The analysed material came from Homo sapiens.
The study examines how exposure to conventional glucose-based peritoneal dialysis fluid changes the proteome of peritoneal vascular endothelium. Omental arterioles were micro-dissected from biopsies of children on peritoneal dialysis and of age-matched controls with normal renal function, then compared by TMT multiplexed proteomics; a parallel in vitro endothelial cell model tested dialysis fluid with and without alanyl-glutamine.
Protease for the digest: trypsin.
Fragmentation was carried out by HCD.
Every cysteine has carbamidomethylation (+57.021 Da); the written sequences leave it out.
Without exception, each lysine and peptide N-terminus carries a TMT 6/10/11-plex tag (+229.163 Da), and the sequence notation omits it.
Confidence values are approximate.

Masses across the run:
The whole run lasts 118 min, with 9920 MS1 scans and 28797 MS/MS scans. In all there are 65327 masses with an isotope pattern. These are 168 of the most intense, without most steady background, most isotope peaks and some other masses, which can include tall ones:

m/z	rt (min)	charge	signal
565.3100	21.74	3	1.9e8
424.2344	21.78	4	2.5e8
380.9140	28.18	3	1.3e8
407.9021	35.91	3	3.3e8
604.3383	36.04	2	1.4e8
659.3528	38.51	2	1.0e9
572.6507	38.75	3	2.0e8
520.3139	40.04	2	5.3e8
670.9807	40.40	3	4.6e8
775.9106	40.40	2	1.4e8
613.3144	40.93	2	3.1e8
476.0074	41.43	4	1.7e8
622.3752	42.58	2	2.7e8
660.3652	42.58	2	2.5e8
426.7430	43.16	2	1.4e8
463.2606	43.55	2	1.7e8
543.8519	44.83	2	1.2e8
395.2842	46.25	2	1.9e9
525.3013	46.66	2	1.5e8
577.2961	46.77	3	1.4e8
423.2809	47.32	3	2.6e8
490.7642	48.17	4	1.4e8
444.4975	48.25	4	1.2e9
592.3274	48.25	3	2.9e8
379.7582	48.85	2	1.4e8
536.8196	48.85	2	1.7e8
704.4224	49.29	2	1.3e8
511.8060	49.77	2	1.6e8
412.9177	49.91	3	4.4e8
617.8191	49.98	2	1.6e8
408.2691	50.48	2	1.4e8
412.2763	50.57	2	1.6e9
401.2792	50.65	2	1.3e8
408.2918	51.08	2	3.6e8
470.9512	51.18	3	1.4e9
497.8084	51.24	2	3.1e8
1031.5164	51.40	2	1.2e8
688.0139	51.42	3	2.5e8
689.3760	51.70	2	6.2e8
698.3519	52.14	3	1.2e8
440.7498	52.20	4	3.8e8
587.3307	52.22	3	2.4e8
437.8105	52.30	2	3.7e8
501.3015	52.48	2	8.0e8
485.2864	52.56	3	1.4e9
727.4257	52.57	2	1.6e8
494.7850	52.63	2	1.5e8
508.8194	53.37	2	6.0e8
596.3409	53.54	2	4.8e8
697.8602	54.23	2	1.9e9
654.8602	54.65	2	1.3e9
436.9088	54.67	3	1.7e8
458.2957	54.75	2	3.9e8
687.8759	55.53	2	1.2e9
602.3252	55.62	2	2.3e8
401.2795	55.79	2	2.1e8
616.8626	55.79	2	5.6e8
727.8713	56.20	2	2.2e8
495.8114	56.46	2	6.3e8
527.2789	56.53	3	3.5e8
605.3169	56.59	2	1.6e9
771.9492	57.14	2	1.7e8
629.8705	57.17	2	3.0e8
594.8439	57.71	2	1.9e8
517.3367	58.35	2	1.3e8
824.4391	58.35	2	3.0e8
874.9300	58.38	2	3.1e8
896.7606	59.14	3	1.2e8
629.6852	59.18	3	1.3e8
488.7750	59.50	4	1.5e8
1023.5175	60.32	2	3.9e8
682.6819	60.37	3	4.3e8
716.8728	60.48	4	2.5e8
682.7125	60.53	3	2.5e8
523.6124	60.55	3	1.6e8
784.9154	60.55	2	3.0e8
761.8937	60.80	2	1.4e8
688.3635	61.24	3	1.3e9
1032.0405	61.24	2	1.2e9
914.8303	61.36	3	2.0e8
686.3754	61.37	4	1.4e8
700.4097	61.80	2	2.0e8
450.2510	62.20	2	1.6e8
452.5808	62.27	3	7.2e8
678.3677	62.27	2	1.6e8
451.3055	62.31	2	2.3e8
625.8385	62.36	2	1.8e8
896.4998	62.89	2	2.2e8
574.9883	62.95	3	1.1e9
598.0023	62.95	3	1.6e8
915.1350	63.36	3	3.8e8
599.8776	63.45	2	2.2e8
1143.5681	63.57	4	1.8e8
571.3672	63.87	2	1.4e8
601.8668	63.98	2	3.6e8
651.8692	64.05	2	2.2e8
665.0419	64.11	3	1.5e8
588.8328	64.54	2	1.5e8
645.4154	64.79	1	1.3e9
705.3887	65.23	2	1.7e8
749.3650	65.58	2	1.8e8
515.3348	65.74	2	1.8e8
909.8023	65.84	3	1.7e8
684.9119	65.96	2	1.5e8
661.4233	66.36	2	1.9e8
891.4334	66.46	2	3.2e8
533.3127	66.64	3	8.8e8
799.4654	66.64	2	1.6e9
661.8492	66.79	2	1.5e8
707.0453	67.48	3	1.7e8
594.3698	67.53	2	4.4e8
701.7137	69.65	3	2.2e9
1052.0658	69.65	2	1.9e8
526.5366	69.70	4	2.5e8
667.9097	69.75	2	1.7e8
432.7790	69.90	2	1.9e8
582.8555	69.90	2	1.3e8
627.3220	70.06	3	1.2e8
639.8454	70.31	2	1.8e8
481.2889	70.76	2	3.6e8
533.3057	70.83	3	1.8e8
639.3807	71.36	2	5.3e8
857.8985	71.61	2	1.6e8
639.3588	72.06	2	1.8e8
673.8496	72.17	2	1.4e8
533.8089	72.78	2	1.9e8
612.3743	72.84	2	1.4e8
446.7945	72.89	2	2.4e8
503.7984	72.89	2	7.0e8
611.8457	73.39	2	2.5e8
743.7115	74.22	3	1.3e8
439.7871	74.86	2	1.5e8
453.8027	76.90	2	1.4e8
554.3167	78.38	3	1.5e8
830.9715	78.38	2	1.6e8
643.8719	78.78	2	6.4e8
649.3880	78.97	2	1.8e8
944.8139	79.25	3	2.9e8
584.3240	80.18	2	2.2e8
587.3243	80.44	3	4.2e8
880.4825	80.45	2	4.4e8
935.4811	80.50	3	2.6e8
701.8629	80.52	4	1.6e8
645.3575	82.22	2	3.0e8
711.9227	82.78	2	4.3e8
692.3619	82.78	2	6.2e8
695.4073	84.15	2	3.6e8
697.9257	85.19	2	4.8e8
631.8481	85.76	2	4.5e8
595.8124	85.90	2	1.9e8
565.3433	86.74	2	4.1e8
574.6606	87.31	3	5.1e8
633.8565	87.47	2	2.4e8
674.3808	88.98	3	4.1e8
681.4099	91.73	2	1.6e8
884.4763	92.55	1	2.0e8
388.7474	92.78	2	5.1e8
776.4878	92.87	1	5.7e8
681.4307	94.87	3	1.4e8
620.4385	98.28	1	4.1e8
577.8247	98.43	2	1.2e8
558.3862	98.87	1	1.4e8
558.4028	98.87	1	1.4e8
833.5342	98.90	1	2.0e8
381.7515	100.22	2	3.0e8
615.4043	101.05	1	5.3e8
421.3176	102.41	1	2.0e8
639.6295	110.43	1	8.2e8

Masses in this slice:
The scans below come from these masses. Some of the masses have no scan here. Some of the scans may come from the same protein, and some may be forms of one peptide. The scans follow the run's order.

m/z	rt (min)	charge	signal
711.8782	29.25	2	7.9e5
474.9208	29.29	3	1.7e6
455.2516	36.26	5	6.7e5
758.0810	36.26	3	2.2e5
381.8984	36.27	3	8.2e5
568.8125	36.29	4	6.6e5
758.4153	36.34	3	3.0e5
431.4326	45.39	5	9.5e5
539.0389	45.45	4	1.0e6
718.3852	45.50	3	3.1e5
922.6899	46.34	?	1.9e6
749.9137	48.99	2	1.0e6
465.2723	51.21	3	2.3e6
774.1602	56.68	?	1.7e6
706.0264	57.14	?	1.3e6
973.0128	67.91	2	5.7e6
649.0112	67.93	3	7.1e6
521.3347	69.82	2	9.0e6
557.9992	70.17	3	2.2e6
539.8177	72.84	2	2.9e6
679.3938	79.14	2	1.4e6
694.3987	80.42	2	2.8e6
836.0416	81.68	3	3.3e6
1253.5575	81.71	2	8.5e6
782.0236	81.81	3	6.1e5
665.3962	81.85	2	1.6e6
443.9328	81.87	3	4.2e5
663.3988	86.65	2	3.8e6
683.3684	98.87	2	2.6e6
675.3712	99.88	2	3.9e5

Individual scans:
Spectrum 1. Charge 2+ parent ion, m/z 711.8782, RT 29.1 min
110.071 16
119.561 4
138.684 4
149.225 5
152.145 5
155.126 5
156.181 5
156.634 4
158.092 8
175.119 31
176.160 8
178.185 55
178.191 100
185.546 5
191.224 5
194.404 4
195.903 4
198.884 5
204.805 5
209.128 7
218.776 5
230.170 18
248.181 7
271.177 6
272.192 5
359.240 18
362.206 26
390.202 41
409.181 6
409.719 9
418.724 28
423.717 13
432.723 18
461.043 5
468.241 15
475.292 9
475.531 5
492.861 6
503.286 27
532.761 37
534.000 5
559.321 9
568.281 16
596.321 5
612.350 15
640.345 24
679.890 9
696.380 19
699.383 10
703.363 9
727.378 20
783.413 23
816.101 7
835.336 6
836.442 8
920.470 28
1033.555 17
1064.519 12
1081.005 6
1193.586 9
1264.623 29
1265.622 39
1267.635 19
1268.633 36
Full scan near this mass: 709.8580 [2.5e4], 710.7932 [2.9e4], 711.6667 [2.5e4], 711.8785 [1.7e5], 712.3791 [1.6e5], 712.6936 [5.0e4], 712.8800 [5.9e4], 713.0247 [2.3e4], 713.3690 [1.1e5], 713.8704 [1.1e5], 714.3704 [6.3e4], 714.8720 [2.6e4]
Fragment assignments:
y1: 175.119
y3: 359.240
y5: 559.321
y6: 696.380
y7: 783.413
y8: 920.470
y9: 1033.555
b1: 390.202
b2: 503.286
b3: 640.345
b4: 727.378
b5++: 432.723
b6++: 468.241
b7: 1064.519
b7++: 532.761
b8++: 568.281
y1-NH3: 158.092
y2-NH3: 271.177
b5-H2O++: 423.717
a1: 362.206
a2: 475.292
a3: 612.350
a4: 699.383
precursor-NH3++: 703.363
internal HAEA: 409.181
imm. H: 110.071
tag ion: 230.170
Putative peptide: CLHSHAEALR (0.99)
Source protein: Stabilin-1 (STAB1, Q9NY15)

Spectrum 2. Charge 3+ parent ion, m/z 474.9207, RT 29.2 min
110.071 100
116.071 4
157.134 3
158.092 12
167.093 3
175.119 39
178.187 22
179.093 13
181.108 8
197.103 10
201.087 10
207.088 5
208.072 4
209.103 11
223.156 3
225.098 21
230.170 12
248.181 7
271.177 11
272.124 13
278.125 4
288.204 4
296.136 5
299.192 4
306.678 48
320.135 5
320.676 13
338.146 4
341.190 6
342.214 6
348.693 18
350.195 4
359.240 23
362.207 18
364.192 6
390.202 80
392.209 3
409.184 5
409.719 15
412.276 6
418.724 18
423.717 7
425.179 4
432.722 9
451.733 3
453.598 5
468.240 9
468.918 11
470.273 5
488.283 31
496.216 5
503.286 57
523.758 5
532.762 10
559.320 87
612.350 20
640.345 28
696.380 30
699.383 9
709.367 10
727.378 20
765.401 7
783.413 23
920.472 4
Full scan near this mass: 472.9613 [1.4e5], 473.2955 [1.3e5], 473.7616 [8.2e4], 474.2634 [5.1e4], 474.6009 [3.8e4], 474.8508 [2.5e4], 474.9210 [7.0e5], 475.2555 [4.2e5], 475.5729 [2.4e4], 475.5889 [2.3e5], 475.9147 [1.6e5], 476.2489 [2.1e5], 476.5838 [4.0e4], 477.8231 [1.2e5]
Same neutral mass as scan 1, at another charge and at about the same time. Recurring here: scan 1's b6++, b7++, y1, y3, y5, y6, y7 and y8.
Fragment assignments:
y1: 175.119
y2: 288.204
y3: 359.240
y4: 488.283
y5: 559.320
y6: 696.380
y6++: 348.693
y7: 783.413
y7++: 392.209
y8: 920.472
b1: 390.202
b2: 503.286
b3: 640.345
b3++: 320.676
b4: 727.378
b4++: 364.192
b5++: 432.722
b6++: 468.240
b7++: 532.762
y1-NH3: 158.092
y2-NH3: 271.177
y3-NH3: 342.214
y4-H2O: 470.273
y7-H2O: 765.401
y8-H2O++: 451.733
b4-H2O: 709.367
b5-H2O++: 423.717
b7-H2O++: 523.758
a1: 362.207
a3: 612.350
a4: 699.383
precursor-H2O+++: 468.918
internal HA-CO: 181.108
internal HS-CO: 197.103
internal AE: 201.087
internal HS-H2O: 207.088
internal HA: 209.103
internal HS: 225.098
internal AEA: 272.124
internal SHA-H2O: 278.125
internal SHA: 296.136
internal HAE-H2O: 320.135
internal HAE: 338.146
internal HAEA: 409.184
internal SHAE: 425.179
imm. H: 110.071
tag ion: 230.170
Putative peptide: CLHSHAEALR (0.99)
Source protein: Stabilin-1 (STAB1, Q9NY15)

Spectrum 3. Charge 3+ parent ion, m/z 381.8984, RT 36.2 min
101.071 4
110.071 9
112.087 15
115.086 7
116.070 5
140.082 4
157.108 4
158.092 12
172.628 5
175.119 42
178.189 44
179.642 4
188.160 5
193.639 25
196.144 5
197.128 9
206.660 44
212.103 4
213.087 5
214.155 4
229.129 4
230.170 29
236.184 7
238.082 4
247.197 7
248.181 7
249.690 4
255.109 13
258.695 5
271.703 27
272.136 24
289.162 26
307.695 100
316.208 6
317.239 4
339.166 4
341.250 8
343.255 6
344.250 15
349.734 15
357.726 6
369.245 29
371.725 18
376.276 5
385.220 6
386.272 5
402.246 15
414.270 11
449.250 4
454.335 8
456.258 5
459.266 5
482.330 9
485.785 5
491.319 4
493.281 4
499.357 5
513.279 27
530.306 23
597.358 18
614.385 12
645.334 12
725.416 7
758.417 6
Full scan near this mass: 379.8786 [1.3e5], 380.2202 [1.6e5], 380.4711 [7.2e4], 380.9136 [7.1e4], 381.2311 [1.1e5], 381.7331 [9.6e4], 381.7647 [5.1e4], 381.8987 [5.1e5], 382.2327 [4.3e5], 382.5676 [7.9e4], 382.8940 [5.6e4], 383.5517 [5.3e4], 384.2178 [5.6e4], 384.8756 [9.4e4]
Fragment assignments:
y1: 175.119
y2: 289.162
y3: 402.246
y4: 530.306
y5: 645.334
y6: 758.417
b1: 386.272
b1++: 193.639
b2: 499.357
b3: 614.385
b3++: 307.695
b4++: 371.725
y1-H2O: 157.108
y1-NH3: 158.092
y2-NH3: 272.136
y3-NH3: 385.220
y4-NH3: 513.279
b2-NH3: 482.330
b3-NH3: 597.358
b4-NH3: 725.416
imm. Q: 101.071
imm. R-NH3: 112.087
tag ion: 230.170
Putative peptide: RIDQLNR (0.90)

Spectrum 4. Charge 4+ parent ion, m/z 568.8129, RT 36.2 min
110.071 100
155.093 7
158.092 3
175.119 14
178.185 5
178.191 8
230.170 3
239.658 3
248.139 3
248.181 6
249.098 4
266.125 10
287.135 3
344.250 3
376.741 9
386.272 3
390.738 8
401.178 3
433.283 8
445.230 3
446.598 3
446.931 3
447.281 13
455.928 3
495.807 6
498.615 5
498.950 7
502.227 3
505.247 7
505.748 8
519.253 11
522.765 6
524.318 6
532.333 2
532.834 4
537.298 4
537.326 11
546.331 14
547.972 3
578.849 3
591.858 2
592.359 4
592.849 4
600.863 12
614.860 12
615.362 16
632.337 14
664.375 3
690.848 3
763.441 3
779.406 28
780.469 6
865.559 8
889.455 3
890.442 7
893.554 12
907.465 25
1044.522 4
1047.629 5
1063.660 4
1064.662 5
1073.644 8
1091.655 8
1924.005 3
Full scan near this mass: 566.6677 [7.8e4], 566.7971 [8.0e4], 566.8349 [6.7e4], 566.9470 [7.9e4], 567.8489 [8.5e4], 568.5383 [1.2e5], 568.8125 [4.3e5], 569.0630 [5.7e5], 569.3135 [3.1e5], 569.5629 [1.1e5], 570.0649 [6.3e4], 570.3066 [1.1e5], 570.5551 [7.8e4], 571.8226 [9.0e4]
Fragment assignments:
y1: 175.119
y4: 519.253
y5: 632.337
y6: 779.406
y7: 907.465
y8: 1044.522
y8++: 522.765
b1: 386.272
b5: 780.469
b5++: 390.738
b6: 893.554
b6++: 447.281
b7++: 495.807
b8: 1091.655
b8++: 546.331
b9++: 614.860
b10+++: 455.928
b11+++: 498.615
y1-NH3: 158.092
y2-NH3: 287.135
y3-NH3: 401.178
y4-NH3: 502.227
y7-H2O: 889.455
y7-NH3: 890.442
y7-H2O++: 445.230
b4-NH3: 664.375
b5-NH3: 763.441
b8-H2O: 1073.644
b8-H2O++: 537.326
a6: 865.559
a8: 1063.660
internal HQ: 266.125
imm. H: 110.071
tag ion: 230.170
b11+++ isotope: 498.950
b9++ isotope: 615.362
a8 isotope: 1064.662
Putative peptide: RHTGVIPTHHQFITNER (0.99)
Source protein: Sorbin and SH3 domain-containing protein 1 (SORBS1, Q9BX66)

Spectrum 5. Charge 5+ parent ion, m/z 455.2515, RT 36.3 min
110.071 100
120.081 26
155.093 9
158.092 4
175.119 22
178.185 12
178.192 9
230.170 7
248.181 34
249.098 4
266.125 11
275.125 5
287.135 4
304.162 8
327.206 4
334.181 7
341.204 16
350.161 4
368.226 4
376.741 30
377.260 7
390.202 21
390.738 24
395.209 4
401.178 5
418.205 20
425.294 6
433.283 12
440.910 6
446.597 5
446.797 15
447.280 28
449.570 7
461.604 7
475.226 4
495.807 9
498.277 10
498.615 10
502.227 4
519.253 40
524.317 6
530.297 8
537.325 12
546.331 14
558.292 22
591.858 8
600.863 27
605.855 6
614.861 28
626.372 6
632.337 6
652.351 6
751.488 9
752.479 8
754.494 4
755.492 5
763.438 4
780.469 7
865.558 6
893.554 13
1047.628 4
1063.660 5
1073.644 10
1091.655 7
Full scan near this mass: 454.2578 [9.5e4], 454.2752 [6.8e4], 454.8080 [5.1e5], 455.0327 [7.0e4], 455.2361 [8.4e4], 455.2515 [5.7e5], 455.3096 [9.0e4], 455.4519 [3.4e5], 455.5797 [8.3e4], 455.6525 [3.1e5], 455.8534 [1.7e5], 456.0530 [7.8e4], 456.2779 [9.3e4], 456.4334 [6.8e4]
The same neutral mass as scan 4, at another charge and at about the same time. The peaks in common include that scan's b7++, b8, b8++, b9++, b11+++, y1, y4 and y5.
Fragment assignments:
y1: 175.119
y2: 304.162
y3: 418.205
y4: 519.253
y5: 632.337
b4++: 341.204
b5: 780.469
b5++: 390.738
b6: 893.554
b6++: 447.280
b7++: 495.807
b8: 1091.655
b8++: 546.331
b9++: 614.861
b11+++: 498.615
y1-NH3: 158.092
y2-NH3: 287.135
y3-NH3: 401.178
y4-NH3: 502.227
b5-NH3: 763.438
b8-H2O: 1073.644
b8-H2O++: 537.325
b9-H2O++: 605.855
a5: 752.479
a6: 865.558
a8: 1063.660
internal HQ: 266.125
internal HH: 275.125
imm. H: 110.071
imm. F: 120.081
tag ion: 230.170
Putative peptide: RHTGVIPTHHQFITNER (0.99)
Source protein: Sorbin and SH3 domain-containing protein 1 (SORBS1, Q9BX66)

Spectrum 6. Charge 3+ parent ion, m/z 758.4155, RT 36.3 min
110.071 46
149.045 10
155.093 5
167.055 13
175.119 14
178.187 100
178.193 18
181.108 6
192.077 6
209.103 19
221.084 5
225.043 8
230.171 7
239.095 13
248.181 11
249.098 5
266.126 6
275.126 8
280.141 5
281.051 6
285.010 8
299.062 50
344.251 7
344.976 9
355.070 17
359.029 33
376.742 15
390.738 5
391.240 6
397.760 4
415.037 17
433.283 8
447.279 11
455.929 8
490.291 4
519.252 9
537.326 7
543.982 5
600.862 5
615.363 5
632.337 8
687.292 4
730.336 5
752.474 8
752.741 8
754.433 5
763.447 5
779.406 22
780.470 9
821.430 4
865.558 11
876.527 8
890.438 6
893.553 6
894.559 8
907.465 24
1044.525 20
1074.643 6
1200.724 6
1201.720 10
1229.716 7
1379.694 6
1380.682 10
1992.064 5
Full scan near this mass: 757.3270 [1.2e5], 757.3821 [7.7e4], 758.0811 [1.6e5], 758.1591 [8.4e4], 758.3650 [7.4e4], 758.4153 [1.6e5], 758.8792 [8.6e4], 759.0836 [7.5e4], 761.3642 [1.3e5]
Fragment assignments:
y1: 175.119
y4: 519.252
y5: 632.337
y6: 779.406
y7: 907.465
y8: 1044.525
y11: 1379.694
b5: 780.470
b5++: 390.738
b6: 893.553
b6++: 447.279
y7-NH3: 890.438
b5-NH3: 763.447
b6-NH3: 876.527
b8-H2O++: 537.326
a5: 752.474
a6: 865.558
imm. H: 110.071
tag ion: 230.171
b5++ isotope: 391.240
b6 isotope: 894.559
Putative peptide: RHTGVIPTHHQFITNER at M+1 (0.99)
Source protein: Sorbin and SH3 domain-containing protein 1 (SORBS1, Q9BX66)

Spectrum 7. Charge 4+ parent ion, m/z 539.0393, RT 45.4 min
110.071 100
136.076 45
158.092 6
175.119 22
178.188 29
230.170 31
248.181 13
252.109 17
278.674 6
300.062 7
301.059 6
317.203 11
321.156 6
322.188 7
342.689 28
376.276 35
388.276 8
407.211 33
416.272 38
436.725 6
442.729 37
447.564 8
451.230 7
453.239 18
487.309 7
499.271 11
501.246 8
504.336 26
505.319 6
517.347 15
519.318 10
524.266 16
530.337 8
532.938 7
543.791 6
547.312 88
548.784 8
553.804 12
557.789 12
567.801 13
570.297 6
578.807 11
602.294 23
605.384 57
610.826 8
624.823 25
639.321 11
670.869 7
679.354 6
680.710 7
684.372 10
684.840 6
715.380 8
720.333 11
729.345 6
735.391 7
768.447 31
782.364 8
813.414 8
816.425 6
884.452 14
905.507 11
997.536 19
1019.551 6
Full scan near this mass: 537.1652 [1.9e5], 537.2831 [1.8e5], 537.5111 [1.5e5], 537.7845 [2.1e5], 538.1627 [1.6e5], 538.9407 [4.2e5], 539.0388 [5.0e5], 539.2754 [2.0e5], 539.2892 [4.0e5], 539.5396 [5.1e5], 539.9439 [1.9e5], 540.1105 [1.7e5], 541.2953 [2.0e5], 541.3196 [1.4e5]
Fragment assignments:
y1: 376.276
y2: 504.336
y3: 605.384
y4: 768.447
y5: 905.507
y6: 1019.551
y7++: 578.807
y9++: 670.869
y10++: 735.391
b1: 317.203
b2: 416.272
b3: 547.312
b4: 684.372
b4++: 342.689
b5: 813.414
b5++: 407.211
b6: 884.452
b6++: 442.729
b7: 997.536
b7++: 499.271
b8++: 567.801
b9++: 624.823
y2-NH3: 487.309
y7-NH3++: 570.297
b10-NH3++: 684.840
a2: 388.276
a3: 519.318
internal HN: 252.109
internal ALH: 322.188
internal HEAL: 451.230
imm. H: 110.071
imm. Y: 136.076
tag ion: 230.170
Putative peptide: SVMHEALHNHYTQK (0.99)
Source protein: Immunoglobulin gamma-1 heavy chain (P0DOX5) (or a close relative)

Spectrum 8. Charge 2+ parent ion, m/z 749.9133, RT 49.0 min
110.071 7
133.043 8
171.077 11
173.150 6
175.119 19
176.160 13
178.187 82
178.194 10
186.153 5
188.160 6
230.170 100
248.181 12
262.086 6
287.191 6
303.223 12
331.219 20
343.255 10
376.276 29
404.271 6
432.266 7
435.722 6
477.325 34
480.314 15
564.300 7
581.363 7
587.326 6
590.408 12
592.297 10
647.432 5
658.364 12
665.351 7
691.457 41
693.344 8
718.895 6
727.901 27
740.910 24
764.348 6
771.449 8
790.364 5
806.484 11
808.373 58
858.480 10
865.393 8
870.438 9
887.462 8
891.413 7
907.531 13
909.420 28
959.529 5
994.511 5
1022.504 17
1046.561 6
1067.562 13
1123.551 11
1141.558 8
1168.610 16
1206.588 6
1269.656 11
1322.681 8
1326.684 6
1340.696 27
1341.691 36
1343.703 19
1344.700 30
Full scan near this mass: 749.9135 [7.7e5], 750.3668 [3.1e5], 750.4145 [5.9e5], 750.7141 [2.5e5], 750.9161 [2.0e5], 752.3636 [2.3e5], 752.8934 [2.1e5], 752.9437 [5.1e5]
Fragment assignments:
y1: 376.276
y2: 477.325
y3: 590.408
y4: 691.457
y5: 806.484
y6: 907.531
y7: 1067.562
y8: 1168.610
b1: 331.219
b2: 432.266
b3: 592.297
b4: 693.344
b5: 808.373
b6: 909.420
b7: 1022.504
b8: 1123.551
b5-H2O: 790.364
b6-H2O: 891.413
a1: 303.223
a2: 404.271
a3: 564.300
a4: 665.351
a7: 994.511
precursor-H2O++: 740.910
imm. C(cam): 133.043
tag ion: 230.170
Putative peptide: TTCTDTLTK (0.99)
Source protein: Collectin-12 (COLEC12, Q5KU26)

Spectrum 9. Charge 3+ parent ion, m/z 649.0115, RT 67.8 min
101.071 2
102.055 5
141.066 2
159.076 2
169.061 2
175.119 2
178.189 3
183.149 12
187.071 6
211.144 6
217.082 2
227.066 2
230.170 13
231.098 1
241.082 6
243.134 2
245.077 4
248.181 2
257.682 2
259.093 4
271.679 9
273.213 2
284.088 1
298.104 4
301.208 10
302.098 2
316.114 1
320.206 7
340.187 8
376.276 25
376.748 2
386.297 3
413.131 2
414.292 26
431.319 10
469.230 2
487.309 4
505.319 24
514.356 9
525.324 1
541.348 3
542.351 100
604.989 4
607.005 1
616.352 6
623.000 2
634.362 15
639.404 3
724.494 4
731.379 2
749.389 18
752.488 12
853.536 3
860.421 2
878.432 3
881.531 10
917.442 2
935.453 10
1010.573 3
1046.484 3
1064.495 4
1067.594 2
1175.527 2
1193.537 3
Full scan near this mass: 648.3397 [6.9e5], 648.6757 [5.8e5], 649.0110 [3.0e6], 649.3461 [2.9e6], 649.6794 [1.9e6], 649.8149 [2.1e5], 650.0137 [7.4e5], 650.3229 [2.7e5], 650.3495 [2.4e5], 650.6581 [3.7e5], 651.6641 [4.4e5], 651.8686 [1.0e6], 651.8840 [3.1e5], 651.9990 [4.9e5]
Fragment assignments:
y1: 376.276
y2: 505.319
y3: 634.362
y4: 749.389
y5: 878.432
y6: 935.453
y7: 1064.495
y8: 1193.537
b1: 301.208
b2: 414.292
b3: 542.351
b4: 639.404
b5: 752.488
b6: 881.531
b7: 1010.573
b8: 1067.594
y2-H2O: 487.309
y3-H2O: 616.352
y4-H2O: 731.379
y5-H2O: 860.421
y6-H2O: 917.442
y7-H2O: 1046.484
y8-H2O: 1175.527
b3-NH3: 525.324
a1: 273.213
a2: 386.297
a3: 514.356
a5: 724.494
a6: 853.536
internal EG-CO: 159.076
internal EG-H2O: 169.061
internal PL-CO: 183.149
internal EG: 187.071
internal PL: 211.144
internal ED-CO: 217.082
internal ED-H2O: 227.066
internal EE-CO: 231.098
internal EE-H2O: 241.082
internal LE: 243.134
internal ED: 245.077
internal EE: 259.093
internal GED-H2O: 284.088
internal EEG-H2O: 298.104
internal GED: 302.098
internal EEG: 316.114
internal PLE: 340.187
internal PLEE: 469.230
imm. Q: 101.071
imm. E: 102.055
tag ion: 230.170
Putative peptide: ALQPLEEGEDEEK (0.99)
Source protein: Major vault protein (MVP, Q14764)

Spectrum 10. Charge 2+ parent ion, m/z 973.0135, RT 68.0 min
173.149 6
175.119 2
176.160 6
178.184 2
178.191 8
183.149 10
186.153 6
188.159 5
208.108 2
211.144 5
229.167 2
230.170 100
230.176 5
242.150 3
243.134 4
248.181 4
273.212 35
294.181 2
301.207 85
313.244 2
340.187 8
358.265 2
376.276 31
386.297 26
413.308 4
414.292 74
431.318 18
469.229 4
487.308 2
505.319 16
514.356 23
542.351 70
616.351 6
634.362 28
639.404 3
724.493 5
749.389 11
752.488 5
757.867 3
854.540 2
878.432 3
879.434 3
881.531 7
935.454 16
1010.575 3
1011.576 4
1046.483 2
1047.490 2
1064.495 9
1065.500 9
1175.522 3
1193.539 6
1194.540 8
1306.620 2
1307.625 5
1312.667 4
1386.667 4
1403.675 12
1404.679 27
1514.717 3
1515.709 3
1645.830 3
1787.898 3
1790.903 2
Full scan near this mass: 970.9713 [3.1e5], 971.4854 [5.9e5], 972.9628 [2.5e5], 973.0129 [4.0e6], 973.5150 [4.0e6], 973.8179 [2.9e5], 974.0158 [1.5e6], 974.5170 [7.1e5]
Same neutral mass as scan 9, in a different charge state and at about the same time. The peaks in common include scan 9's y1, y2, y3, y4, y5, y6, y7 and y8.
Fragment assignments:
y1: 376.276
y2: 505.319
y3: 634.362
y4: 749.389
y5: 878.432
y6: 935.454
y7: 1064.495
y8: 1193.539
y9: 1306.620
y10: 1403.675
b1: 301.207
b2: 414.292
b3: 542.351
b4: 639.404
b5: 752.488
b6: 881.531
b7: 1010.575
y1-H2O: 358.265
y2-H2O: 487.308
y3-H2O: 616.351
y7-H2O: 1046.483
y8-H2O: 1175.522
y11-NH3: 1514.717
a1: 273.212
a2: 386.297
a3: 514.356
a5: 724.493
internal PL-CO: 183.149
internal PL: 211.144
internal LQ: 242.150
internal LE: 243.134
internal PLE: 340.187
internal PLEE: 469.229
tag ion: 230.170
y5 isotope: 879.434
b7 isotope: 1011.576
y7-H2O isotope: 1047.490
y7 isotope: 1065.500
y8 isotope: 1194.540
y11-NH3 isotope: 1515.709
Putative peptide: ALQPLEEGEDEEK (0.99)
Source protein: Major vault protein (MVP, Q14764)

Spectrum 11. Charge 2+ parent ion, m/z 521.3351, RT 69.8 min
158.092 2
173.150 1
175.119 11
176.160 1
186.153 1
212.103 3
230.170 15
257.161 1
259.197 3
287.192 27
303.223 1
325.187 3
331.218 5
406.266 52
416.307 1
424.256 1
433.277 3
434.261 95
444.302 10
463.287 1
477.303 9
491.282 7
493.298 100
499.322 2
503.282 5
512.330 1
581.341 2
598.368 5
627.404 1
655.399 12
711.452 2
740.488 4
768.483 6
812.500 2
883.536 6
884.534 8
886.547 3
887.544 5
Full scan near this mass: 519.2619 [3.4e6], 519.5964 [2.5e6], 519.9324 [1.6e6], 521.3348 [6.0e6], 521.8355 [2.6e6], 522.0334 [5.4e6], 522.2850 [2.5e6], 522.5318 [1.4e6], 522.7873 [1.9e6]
Fragment assignments:
y1: 175.119
y5: 598.368
y6: 711.452
b1: 331.218
b2: 444.302
b4: 655.399
b5: 768.483
y1-NH3: 158.092
y2-NH3: 257.161
y5-NH3: 581.341
a1: 303.223
a2: 416.307
a4: 627.404
a5: 740.488
precursor-H2O++: 512.330
tag ion: 230.170
Putative peptide: TLPNLVR (0.90)
Source protein: Stabilin-1 (STAB1, Q9NY15)

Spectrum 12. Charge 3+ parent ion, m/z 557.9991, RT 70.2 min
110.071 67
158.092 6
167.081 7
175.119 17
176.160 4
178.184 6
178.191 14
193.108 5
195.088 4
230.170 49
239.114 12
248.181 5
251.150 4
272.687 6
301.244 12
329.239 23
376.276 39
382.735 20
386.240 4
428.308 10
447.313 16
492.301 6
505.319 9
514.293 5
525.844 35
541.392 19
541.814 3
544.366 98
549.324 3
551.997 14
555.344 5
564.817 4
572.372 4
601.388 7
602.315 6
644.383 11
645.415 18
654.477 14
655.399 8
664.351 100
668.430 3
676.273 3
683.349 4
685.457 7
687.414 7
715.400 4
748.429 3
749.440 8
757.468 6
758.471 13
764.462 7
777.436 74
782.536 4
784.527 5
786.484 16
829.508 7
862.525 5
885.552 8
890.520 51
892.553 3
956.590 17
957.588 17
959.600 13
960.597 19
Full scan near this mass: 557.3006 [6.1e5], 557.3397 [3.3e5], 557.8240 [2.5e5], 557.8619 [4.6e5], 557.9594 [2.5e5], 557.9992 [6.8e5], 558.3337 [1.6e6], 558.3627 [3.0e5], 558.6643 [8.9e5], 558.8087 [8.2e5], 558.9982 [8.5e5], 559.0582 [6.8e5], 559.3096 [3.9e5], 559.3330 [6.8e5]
Fragment assignments:
y1: 376.276
y2: 447.313
y3: 544.366
y3++: 272.687
y4: 645.415
b1: 329.239
b2: 492.301
b3: 549.324
b4: 664.351
b5: 777.436
b6: 890.520
b7++: 514.293
b8++: 564.817
y5-H2O: 764.462
y5-H2O++: 382.735
a1: 301.244
a5: 749.440
a6: 862.525
precursor-H2O+++: 551.997
internal HT: 239.114
internal IH: 251.150
imm. H: 110.071
tag ion: 230.170
Putative peptide: VYGDIIHTPAK (0.99)
Source protein: Succinate-semialdehyde dehydrogenase, mitochondrial (ALDH5A1, P51649)

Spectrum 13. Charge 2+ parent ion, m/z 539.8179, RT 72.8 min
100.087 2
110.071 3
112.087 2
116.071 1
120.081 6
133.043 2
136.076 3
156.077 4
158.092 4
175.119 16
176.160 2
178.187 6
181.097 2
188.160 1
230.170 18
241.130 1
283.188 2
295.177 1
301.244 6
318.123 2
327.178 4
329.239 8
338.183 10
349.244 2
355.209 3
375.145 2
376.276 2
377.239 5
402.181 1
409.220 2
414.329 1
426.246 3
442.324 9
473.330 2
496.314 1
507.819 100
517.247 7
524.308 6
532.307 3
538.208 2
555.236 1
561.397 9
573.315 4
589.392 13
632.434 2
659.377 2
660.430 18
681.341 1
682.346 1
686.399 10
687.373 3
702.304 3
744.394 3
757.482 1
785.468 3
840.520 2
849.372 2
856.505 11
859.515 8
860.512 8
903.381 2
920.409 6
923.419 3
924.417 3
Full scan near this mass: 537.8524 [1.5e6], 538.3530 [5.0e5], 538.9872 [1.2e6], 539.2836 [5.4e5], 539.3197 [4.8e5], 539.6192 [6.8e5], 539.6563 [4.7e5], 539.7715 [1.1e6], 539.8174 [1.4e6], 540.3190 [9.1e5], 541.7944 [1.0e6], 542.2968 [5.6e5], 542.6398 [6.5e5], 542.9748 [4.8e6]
Fragment assignments:
y1: 175.119
b1: 329.239
b2: 442.324
b3: 589.392
b4: 660.430
b5: 757.482
y1-NH3: 158.092
y3-CH4SO: 355.209
y3-NH3: 402.181
y4-CH4SO: 426.246
y5-CH4SO: 573.315
y6-CH4SO: 686.399
b6-CH4SO: 840.520
a1: 301.244
a2: 414.329
a3: 561.397
a4: 632.434
precursor-CH4SO++: 507.819
imm. R-NH3: 112.087
imm. F: 120.081
tag ion: 230.170
Putative peptide: VLFAPM[Oxidation]R (0.98)
Source protein: Major vault protein (MVP, Q14764)

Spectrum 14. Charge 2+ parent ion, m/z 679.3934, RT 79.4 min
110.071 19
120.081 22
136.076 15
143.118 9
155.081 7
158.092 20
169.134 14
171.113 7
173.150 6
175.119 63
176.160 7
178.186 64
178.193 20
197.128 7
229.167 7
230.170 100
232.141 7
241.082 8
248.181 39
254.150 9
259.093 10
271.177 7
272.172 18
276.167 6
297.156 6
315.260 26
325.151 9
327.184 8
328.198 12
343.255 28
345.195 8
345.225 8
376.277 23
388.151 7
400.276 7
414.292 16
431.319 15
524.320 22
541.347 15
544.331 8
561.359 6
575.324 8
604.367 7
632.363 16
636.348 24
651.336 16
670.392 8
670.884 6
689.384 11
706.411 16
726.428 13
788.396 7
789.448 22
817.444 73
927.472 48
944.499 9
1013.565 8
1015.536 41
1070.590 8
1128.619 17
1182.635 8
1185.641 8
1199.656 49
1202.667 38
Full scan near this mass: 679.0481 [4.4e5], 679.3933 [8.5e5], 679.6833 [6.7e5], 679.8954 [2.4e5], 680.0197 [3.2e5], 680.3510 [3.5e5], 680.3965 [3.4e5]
Fragment assignments:
y1: 175.119
y3: 345.225
y5: 541.347
y5++: 271.177
y7: 726.428
y8: 944.499
y9: 1015.536
b1: 343.255
b2: 414.292
b3: 632.363
b4: 689.384
b5: 817.444
b7: 1013.565
b8: 1070.590
y1-NH3: 158.092
y3-NH3: 328.198
y5-NH3: 524.320
y8-NH3: 927.472
a1: 315.260
a3: 604.367
a5: 789.448
precursor-H2O++: 670.392
precursor-NH3++: 670.884
internal PVG: 254.150
tag ion: 230.170
Putative peptide: LAW[Dioxidation]GQPVGLR (0.90)
Source protein: Glutamine--tRNA ligase (QARS1, P47897)

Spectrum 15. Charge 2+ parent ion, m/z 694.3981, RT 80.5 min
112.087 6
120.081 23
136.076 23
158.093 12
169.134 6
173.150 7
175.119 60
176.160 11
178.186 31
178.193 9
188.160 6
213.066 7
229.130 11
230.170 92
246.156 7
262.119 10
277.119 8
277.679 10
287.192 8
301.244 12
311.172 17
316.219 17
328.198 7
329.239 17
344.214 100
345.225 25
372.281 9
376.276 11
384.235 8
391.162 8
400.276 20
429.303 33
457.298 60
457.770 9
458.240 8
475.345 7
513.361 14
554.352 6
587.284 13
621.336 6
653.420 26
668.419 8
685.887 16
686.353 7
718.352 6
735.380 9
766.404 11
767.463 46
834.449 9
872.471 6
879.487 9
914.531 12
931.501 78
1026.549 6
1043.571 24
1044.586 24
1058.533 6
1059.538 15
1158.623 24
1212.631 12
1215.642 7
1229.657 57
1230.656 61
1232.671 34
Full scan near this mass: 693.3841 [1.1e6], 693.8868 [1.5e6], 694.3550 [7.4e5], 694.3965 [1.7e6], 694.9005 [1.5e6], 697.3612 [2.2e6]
Fragment assignments:
y1: 175.119
y2: 246.156
y3: 345.225
y5: 621.336
y5++: 311.172
y6: 735.380
y7: 834.449
y8: 931.501
y9: 1044.586
b1: 344.214
b2: 457.298
b3: 554.352
b4: 653.420
b5: 767.463
b6: 914.531
b7: 1043.571
y1-NH3: 158.093
y2-NH3: 229.130
y3-NH3: 328.198
y6-NH3: 718.352
b7-NH3: 1026.549
a1: 316.219
a2: 429.303
precursor-NH3++: 685.887
internal NF: 262.119
internal FE: 277.119
internal NFE: 391.162
internal PVNF: 458.240
internal PVNFE: 587.284
internal PVNFEV: 686.353
imm. R-NH3: 112.087
imm. F: 120.081
tag ion: 230.170
Putative peptide: NLPVNFEVAR (0.99)
Source protein: Double-stranded RNA-binding protein Staufen homolog 1 (STAU1, O95793)

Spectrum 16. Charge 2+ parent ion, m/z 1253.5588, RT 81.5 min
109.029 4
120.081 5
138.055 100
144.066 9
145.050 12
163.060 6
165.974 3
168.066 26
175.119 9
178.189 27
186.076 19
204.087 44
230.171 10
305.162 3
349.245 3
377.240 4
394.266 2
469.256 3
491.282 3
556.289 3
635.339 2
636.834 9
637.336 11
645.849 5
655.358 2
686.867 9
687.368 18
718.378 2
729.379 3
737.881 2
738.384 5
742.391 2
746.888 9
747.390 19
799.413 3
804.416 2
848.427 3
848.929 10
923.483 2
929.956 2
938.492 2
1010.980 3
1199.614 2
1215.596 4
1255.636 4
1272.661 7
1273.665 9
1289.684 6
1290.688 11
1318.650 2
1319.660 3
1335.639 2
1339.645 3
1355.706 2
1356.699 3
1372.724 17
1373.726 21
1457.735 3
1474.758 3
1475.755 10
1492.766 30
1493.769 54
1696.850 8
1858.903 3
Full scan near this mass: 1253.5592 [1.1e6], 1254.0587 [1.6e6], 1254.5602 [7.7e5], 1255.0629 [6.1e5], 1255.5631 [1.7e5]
Fragment assignments:
y1: 175.119
y3: 469.256
y4: 556.289
y5: 655.358
y6: 742.391
y7: 799.413
b1: 377.240
b2: 491.282
b4: 635.339
y2-NH3: 305.162
b6-NH3: 804.416
a1: 349.245
oxonium HexNAc fragment: 138.055
oxonium HexNAc fragment: 144.066
oxonium HexNAc-2H2O: 168.066
oxonium HexNAc-H2O: 186.076
oxonium HexNAc: 204.087
Y1++: 746.888
Y2++: 848.427
Y0: 1289.684
Y1: 1492.766
imm. F: 120.081
tag ion: 230.171
Putative peptide: FN[Glycan:HexNAc2Hex5]GSVSFFR (0.90)
Source protein: Microfibril-associated glycoprotein 4 (MFAP4, P55083)

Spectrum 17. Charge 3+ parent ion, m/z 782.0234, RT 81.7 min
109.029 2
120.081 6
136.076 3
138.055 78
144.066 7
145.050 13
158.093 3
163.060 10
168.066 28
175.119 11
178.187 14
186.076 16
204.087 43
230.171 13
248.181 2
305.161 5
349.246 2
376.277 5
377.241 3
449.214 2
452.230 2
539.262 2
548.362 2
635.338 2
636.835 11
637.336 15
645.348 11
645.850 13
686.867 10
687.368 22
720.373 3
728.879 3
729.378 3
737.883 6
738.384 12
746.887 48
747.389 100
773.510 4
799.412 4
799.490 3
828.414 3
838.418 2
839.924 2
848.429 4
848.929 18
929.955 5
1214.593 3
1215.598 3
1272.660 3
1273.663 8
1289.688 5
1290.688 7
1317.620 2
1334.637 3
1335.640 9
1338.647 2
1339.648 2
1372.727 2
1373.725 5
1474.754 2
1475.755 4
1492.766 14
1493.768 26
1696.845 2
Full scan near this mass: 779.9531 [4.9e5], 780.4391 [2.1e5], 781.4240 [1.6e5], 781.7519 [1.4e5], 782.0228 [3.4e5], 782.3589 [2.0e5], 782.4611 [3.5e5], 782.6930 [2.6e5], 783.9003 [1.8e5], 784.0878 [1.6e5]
Fragment assignments:
y1: 175.119
y7: 799.412
b1: 377.241
b4: 635.338
y1-NH3: 158.093
y2-NH3: 305.161
y3-NH3: 452.230
y4-NH3: 539.262
y5-H2O: 637.336
a1: 349.246
oxonium HexNAc fragment: 138.055
oxonium HexNAc fragment: 144.066
oxonium HexNAc-2H2O: 168.066
oxonium HexNAc-H2O: 186.076
oxonium HexNAc: 204.087
Y0++: 645.348
Y1++: 746.887
Y2++: 848.429
Y0: 1289.688
Y1: 1492.766
imm. F: 120.081
tag ion: 230.171
Y0++ isotope: 645.850
Y0 isotope: 1290.688
Putative peptide: FN[Glycan:HexNAc2Hex4]GSVSFFR (0.90)
Source protein: Microfibril-associated glycoprotein 4 (MFAP4, P55083)

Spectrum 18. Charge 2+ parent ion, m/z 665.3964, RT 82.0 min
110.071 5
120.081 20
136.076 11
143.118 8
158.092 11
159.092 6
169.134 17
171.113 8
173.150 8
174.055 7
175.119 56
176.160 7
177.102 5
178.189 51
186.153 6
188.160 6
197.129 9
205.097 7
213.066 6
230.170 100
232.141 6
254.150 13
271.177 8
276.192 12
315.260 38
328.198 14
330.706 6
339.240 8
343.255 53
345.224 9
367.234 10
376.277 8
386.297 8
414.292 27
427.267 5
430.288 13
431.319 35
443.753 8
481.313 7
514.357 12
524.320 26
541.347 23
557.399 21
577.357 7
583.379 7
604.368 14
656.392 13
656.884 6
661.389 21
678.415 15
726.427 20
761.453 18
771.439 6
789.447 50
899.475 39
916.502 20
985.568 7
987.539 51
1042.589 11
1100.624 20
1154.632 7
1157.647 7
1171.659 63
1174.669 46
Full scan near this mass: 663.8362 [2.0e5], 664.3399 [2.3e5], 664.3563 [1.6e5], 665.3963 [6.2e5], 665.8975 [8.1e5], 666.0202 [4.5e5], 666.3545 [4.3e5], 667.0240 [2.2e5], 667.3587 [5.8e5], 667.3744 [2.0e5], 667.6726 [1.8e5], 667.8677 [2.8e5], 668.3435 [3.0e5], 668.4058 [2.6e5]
Against scan 14, the neutral mass is about 27.99 Da lighter. The peaks in common include that scan's b1, b2, y1, y3, y5, y5++ and y7. Shifted by that mass: scan 14's b3 to 604.368, b4 to 661.389, b5 to 789.447, b7 to 985.568, b8 to 1042.589.
Fragment assignments:
y1: 175.119
y3: 345.224
y5: 541.347
y5++: 271.177
y7: 726.427
y8: 916.502
y9: 987.539
b1: 343.255
b2: 414.292
b3: 604.368
b4: 661.389
b5: 789.447
b7: 985.568
b8: 1042.589
y1-NH3: 158.092
y3-NH3: 328.198
y4-NH3: 427.267
y5-NH3: 524.320
y8-NH3: 899.475
b5-H2O: 771.439
a1: 315.260
a2: 386.297
a5: 761.453
precursor-H2O++: 656.392
precursor-NH3++: 656.884
internal GL-CO: 143.118
internal PV-CO: 169.134
internal GL: 171.113
internal PV: 197.129
internal PVG: 254.150
internal PVGL: 367.234
imm. W: 159.092
tag ion: 230.170
Putative peptide: LAW[Trp->Kynurenin]GQPVGLR (0.90)
Source protein: Glutamine--tRNA ligase (QARS1, P47897)

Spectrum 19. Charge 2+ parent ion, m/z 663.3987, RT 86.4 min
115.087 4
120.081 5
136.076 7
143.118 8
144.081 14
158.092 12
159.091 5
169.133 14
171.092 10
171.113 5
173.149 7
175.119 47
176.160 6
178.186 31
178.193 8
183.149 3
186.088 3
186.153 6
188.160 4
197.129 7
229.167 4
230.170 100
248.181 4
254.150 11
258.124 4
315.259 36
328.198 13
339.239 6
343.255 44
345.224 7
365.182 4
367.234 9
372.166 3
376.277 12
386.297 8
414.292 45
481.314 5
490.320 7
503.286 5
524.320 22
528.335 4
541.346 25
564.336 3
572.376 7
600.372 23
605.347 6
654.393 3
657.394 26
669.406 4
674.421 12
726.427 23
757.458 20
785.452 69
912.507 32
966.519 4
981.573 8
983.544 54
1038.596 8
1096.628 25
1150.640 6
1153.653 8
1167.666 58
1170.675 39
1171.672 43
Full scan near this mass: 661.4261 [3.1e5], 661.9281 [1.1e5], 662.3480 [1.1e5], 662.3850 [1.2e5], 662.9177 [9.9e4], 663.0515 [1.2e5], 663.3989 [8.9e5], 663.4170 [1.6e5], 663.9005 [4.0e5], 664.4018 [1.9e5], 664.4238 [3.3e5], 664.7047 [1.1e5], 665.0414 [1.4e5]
Relative to scan 18, the neutral mass is about 4.00 Da lighter. Recurring here: that scan's b1, b2, y1, y3, y5 and y7. Moved by the same mass: that scan's b3 to 600.372, b4 to 657.394, b5 to 785.452, b7 to 981.573, b8 to 1038.596.
Fragment assignments:
y1: 175.119
y3: 345.224
y5: 541.346
y6: 669.406
y7: 726.427
y8: 912.507
y9: 983.544
b1: 343.255
b2: 414.292
b3: 600.372
b4: 657.394
b5: 785.452
b7: 981.573
b8: 1038.596
y1-NH3: 158.092
y3-NH3: 328.198
y5-NH3: 524.320
y9-NH3: 966.519
a1: 315.259
a2: 386.297
a3: 572.376
a5: 757.458
precursor-H2O++: 654.393
internal GL-CO: 143.118
internal PV-CO: 169.133
internal GL: 171.113
internal GQ: 186.088
internal PV: 197.129
internal PVG: 254.150
internal AW: 258.124
internal PVGL: 367.234
internal WGQ: 372.166
imm. W: 159.091
tag ion: 230.170
Putative peptide: LAWGQPVGLR (0.99)
Source protein: Glutamine--tRNA ligase (QARS1, P47897)

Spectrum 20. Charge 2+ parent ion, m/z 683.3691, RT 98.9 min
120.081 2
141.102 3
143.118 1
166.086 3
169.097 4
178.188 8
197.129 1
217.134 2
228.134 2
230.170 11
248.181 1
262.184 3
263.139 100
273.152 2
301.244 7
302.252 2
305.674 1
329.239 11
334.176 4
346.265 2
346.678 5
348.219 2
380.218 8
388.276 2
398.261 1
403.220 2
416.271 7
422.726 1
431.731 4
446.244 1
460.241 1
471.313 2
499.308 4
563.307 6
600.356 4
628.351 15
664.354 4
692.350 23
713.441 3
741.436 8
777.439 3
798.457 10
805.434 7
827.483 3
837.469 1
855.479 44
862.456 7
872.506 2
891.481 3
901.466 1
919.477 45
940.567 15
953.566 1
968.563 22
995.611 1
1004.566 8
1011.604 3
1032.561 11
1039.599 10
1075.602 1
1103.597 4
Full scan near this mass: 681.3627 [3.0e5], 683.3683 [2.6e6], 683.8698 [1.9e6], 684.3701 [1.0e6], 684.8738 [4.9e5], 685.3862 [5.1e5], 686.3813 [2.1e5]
Fragment assignments:
y1: 166.086
y2: 263.139
y3: 334.176
b1: 329.239
b2: 416.271
b3: 563.307
b4: 692.350
b5: 805.434
b6: 862.456
b7: 919.477
b8: 1032.561
b9: 1103.597
b2-H2O: 398.261
b3-CH4SO: 499.308
b4-CH4SO: 628.351
b5-CH4SO: 741.436
b6-CH4SO: 798.457
b7-CH4SO: 855.479
b7-H2O: 901.466
b8-CH4SO: 968.563
b9-CH4SO: 1039.599
a1: 301.244
a2: 388.276
a4: 664.354
a5: 777.439
a7: 891.481
a8: 1004.566
a9: 1075.602
internal AP-CO: 141.102
internal AP: 169.097
internal LGG: 228.134
imm. F: 120.081
tag ion: 230.170
Putative peptide: VSM[Oxidation]ELGGLAPF (0.99)
Source protein: Succinate-semialdehyde dehydrogenase, mitochondrial (ALDH5A1, P51649)

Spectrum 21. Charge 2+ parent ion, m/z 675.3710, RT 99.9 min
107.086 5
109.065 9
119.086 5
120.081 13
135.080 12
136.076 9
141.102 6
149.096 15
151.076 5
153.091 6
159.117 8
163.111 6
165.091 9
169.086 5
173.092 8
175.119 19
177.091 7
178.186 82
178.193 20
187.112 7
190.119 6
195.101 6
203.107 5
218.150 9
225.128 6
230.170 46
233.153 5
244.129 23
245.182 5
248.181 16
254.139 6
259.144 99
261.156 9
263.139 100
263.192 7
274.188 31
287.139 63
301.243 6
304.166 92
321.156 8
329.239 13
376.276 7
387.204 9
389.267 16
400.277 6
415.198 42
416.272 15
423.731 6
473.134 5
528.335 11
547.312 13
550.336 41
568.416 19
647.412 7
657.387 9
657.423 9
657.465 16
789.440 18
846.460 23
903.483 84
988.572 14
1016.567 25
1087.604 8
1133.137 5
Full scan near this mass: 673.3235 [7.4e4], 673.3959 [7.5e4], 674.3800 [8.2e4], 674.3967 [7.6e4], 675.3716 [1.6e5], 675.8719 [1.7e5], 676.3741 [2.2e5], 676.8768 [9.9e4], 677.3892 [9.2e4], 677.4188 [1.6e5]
Against scan 20, the neutral mass is about 16.00 Da lighter. The peaks in common include that scan's b1, b2 and y2. Moved by the same mass: that scan's b3 to 547.312, b5 to 789.440, b6 to 846.460, b7 to 903.483, b8 to 1016.567.
Fragment assignments:
y2: 263.139
b1: 329.239
b2: 416.272
b3: 547.312
b5: 789.440
b6: 846.460
b7: 903.483
b8: 1016.567
b9: 1087.604
a1: 301.243
a8: 988.572
imm. F: 120.081
tag ion: 230.170
Putative peptide: VSMELGGLAPF (0.99)
Source protein: Succinate-semialdehyde dehydrogenase, mitochondrial (ALDH5A1, P51649)

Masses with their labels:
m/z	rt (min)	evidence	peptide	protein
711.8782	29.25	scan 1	CLHSHAEALR	STAB1
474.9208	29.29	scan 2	CLHSHAEALR	STAB1
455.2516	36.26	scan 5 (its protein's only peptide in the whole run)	RHTGVIPTHHQFITNER	SORBS1 (rests on one peptide)
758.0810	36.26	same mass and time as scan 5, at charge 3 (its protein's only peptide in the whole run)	RHTGVIPTHHQFITNER	SORBS1 (rests on one peptide)
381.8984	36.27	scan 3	RIDQLNR	-
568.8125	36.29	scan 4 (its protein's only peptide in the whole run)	RHTGVIPTHHQFITNER	SORBS1 (rests on one peptide)
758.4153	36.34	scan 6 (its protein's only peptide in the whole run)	RHTGVIPTHHQFITNER at M+1	SORBS1 (rests on one peptide)
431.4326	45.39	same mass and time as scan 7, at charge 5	SVMHEALHNHYTQK	Immunoglobulin gamma-1 heavy chain (P0DOX5) (or a close relative)
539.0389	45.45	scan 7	SVMHEALHNHYTQK	Immunoglobulin gamma-1 heavy chain (P0DOX5) (or a close relative)
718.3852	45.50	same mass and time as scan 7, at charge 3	SVMHEALHNHYTQK	Immunoglobulin gamma-1 heavy chain (P0DOX5) (or a close relative)
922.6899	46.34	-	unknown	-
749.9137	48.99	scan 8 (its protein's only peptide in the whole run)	TTCTDTLTK	COLEC12 (rests on one peptide)
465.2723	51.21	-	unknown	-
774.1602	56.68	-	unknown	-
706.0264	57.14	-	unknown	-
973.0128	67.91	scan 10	ALQPLEEGEDEEK	MVP
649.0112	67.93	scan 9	ALQPLEEGEDEEK	MVP
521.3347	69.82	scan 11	TLPNLVR	STAB1
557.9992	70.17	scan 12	VYGDIIHTPAK	ALDH5A1
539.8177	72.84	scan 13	VLFAPM[Oxidation]R	MVP
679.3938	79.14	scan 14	LAW[Dioxidation]GQPVGLR	QARS1
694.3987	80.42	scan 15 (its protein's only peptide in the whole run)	NLPVNFEVAR	STAU1 (rests on one peptide)
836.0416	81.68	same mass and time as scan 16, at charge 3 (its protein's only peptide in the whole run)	FN[Glycan:HexNAc2Hex5]GSVSFFR	MFAP4 (rests on one peptide)
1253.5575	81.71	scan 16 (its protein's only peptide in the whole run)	FN[Glycan:HexNAc2Hex5]GSVSFFR	MFAP4 (rests on one peptide)
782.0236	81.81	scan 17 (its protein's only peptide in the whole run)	FN[Glycan:HexNAc2Hex4]GSVSFFR	MFAP4 (rests on one peptide)
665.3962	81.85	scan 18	LAW[Trp->Kynurenin]GQPVGLR	QARS1
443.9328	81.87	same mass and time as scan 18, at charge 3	LAW[Trp->Kynurenin]GQPVGLR	QARS1
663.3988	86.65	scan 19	LAWGQPVGLR	QARS1
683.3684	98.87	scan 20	VSM[Oxidation]ELGGLAPF	ALDH5A1
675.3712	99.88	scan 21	VSMELGGLAPF	ALDH5A1

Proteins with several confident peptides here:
- Scans 1, 2 and 11: 2 peptides of Stabilin-1 (STAB1, Q9NY15). These scans cover residues 1047-1053 and 1260-1269 of its 2570 residues.
- Scans 9, 10 and 13: 2 peptides of Major vault protein (MVP, Q14764). These scans cover residues 43-49 and 336-348 of its 893 residues.
- Scans 12, 20 and 21: 2 peptides of Succinate-semialdehyde dehydrogenase, mitochondrial (ALDH5A1, P51649). These scans cover residues 174-184 and 303-313 of its 535 residues.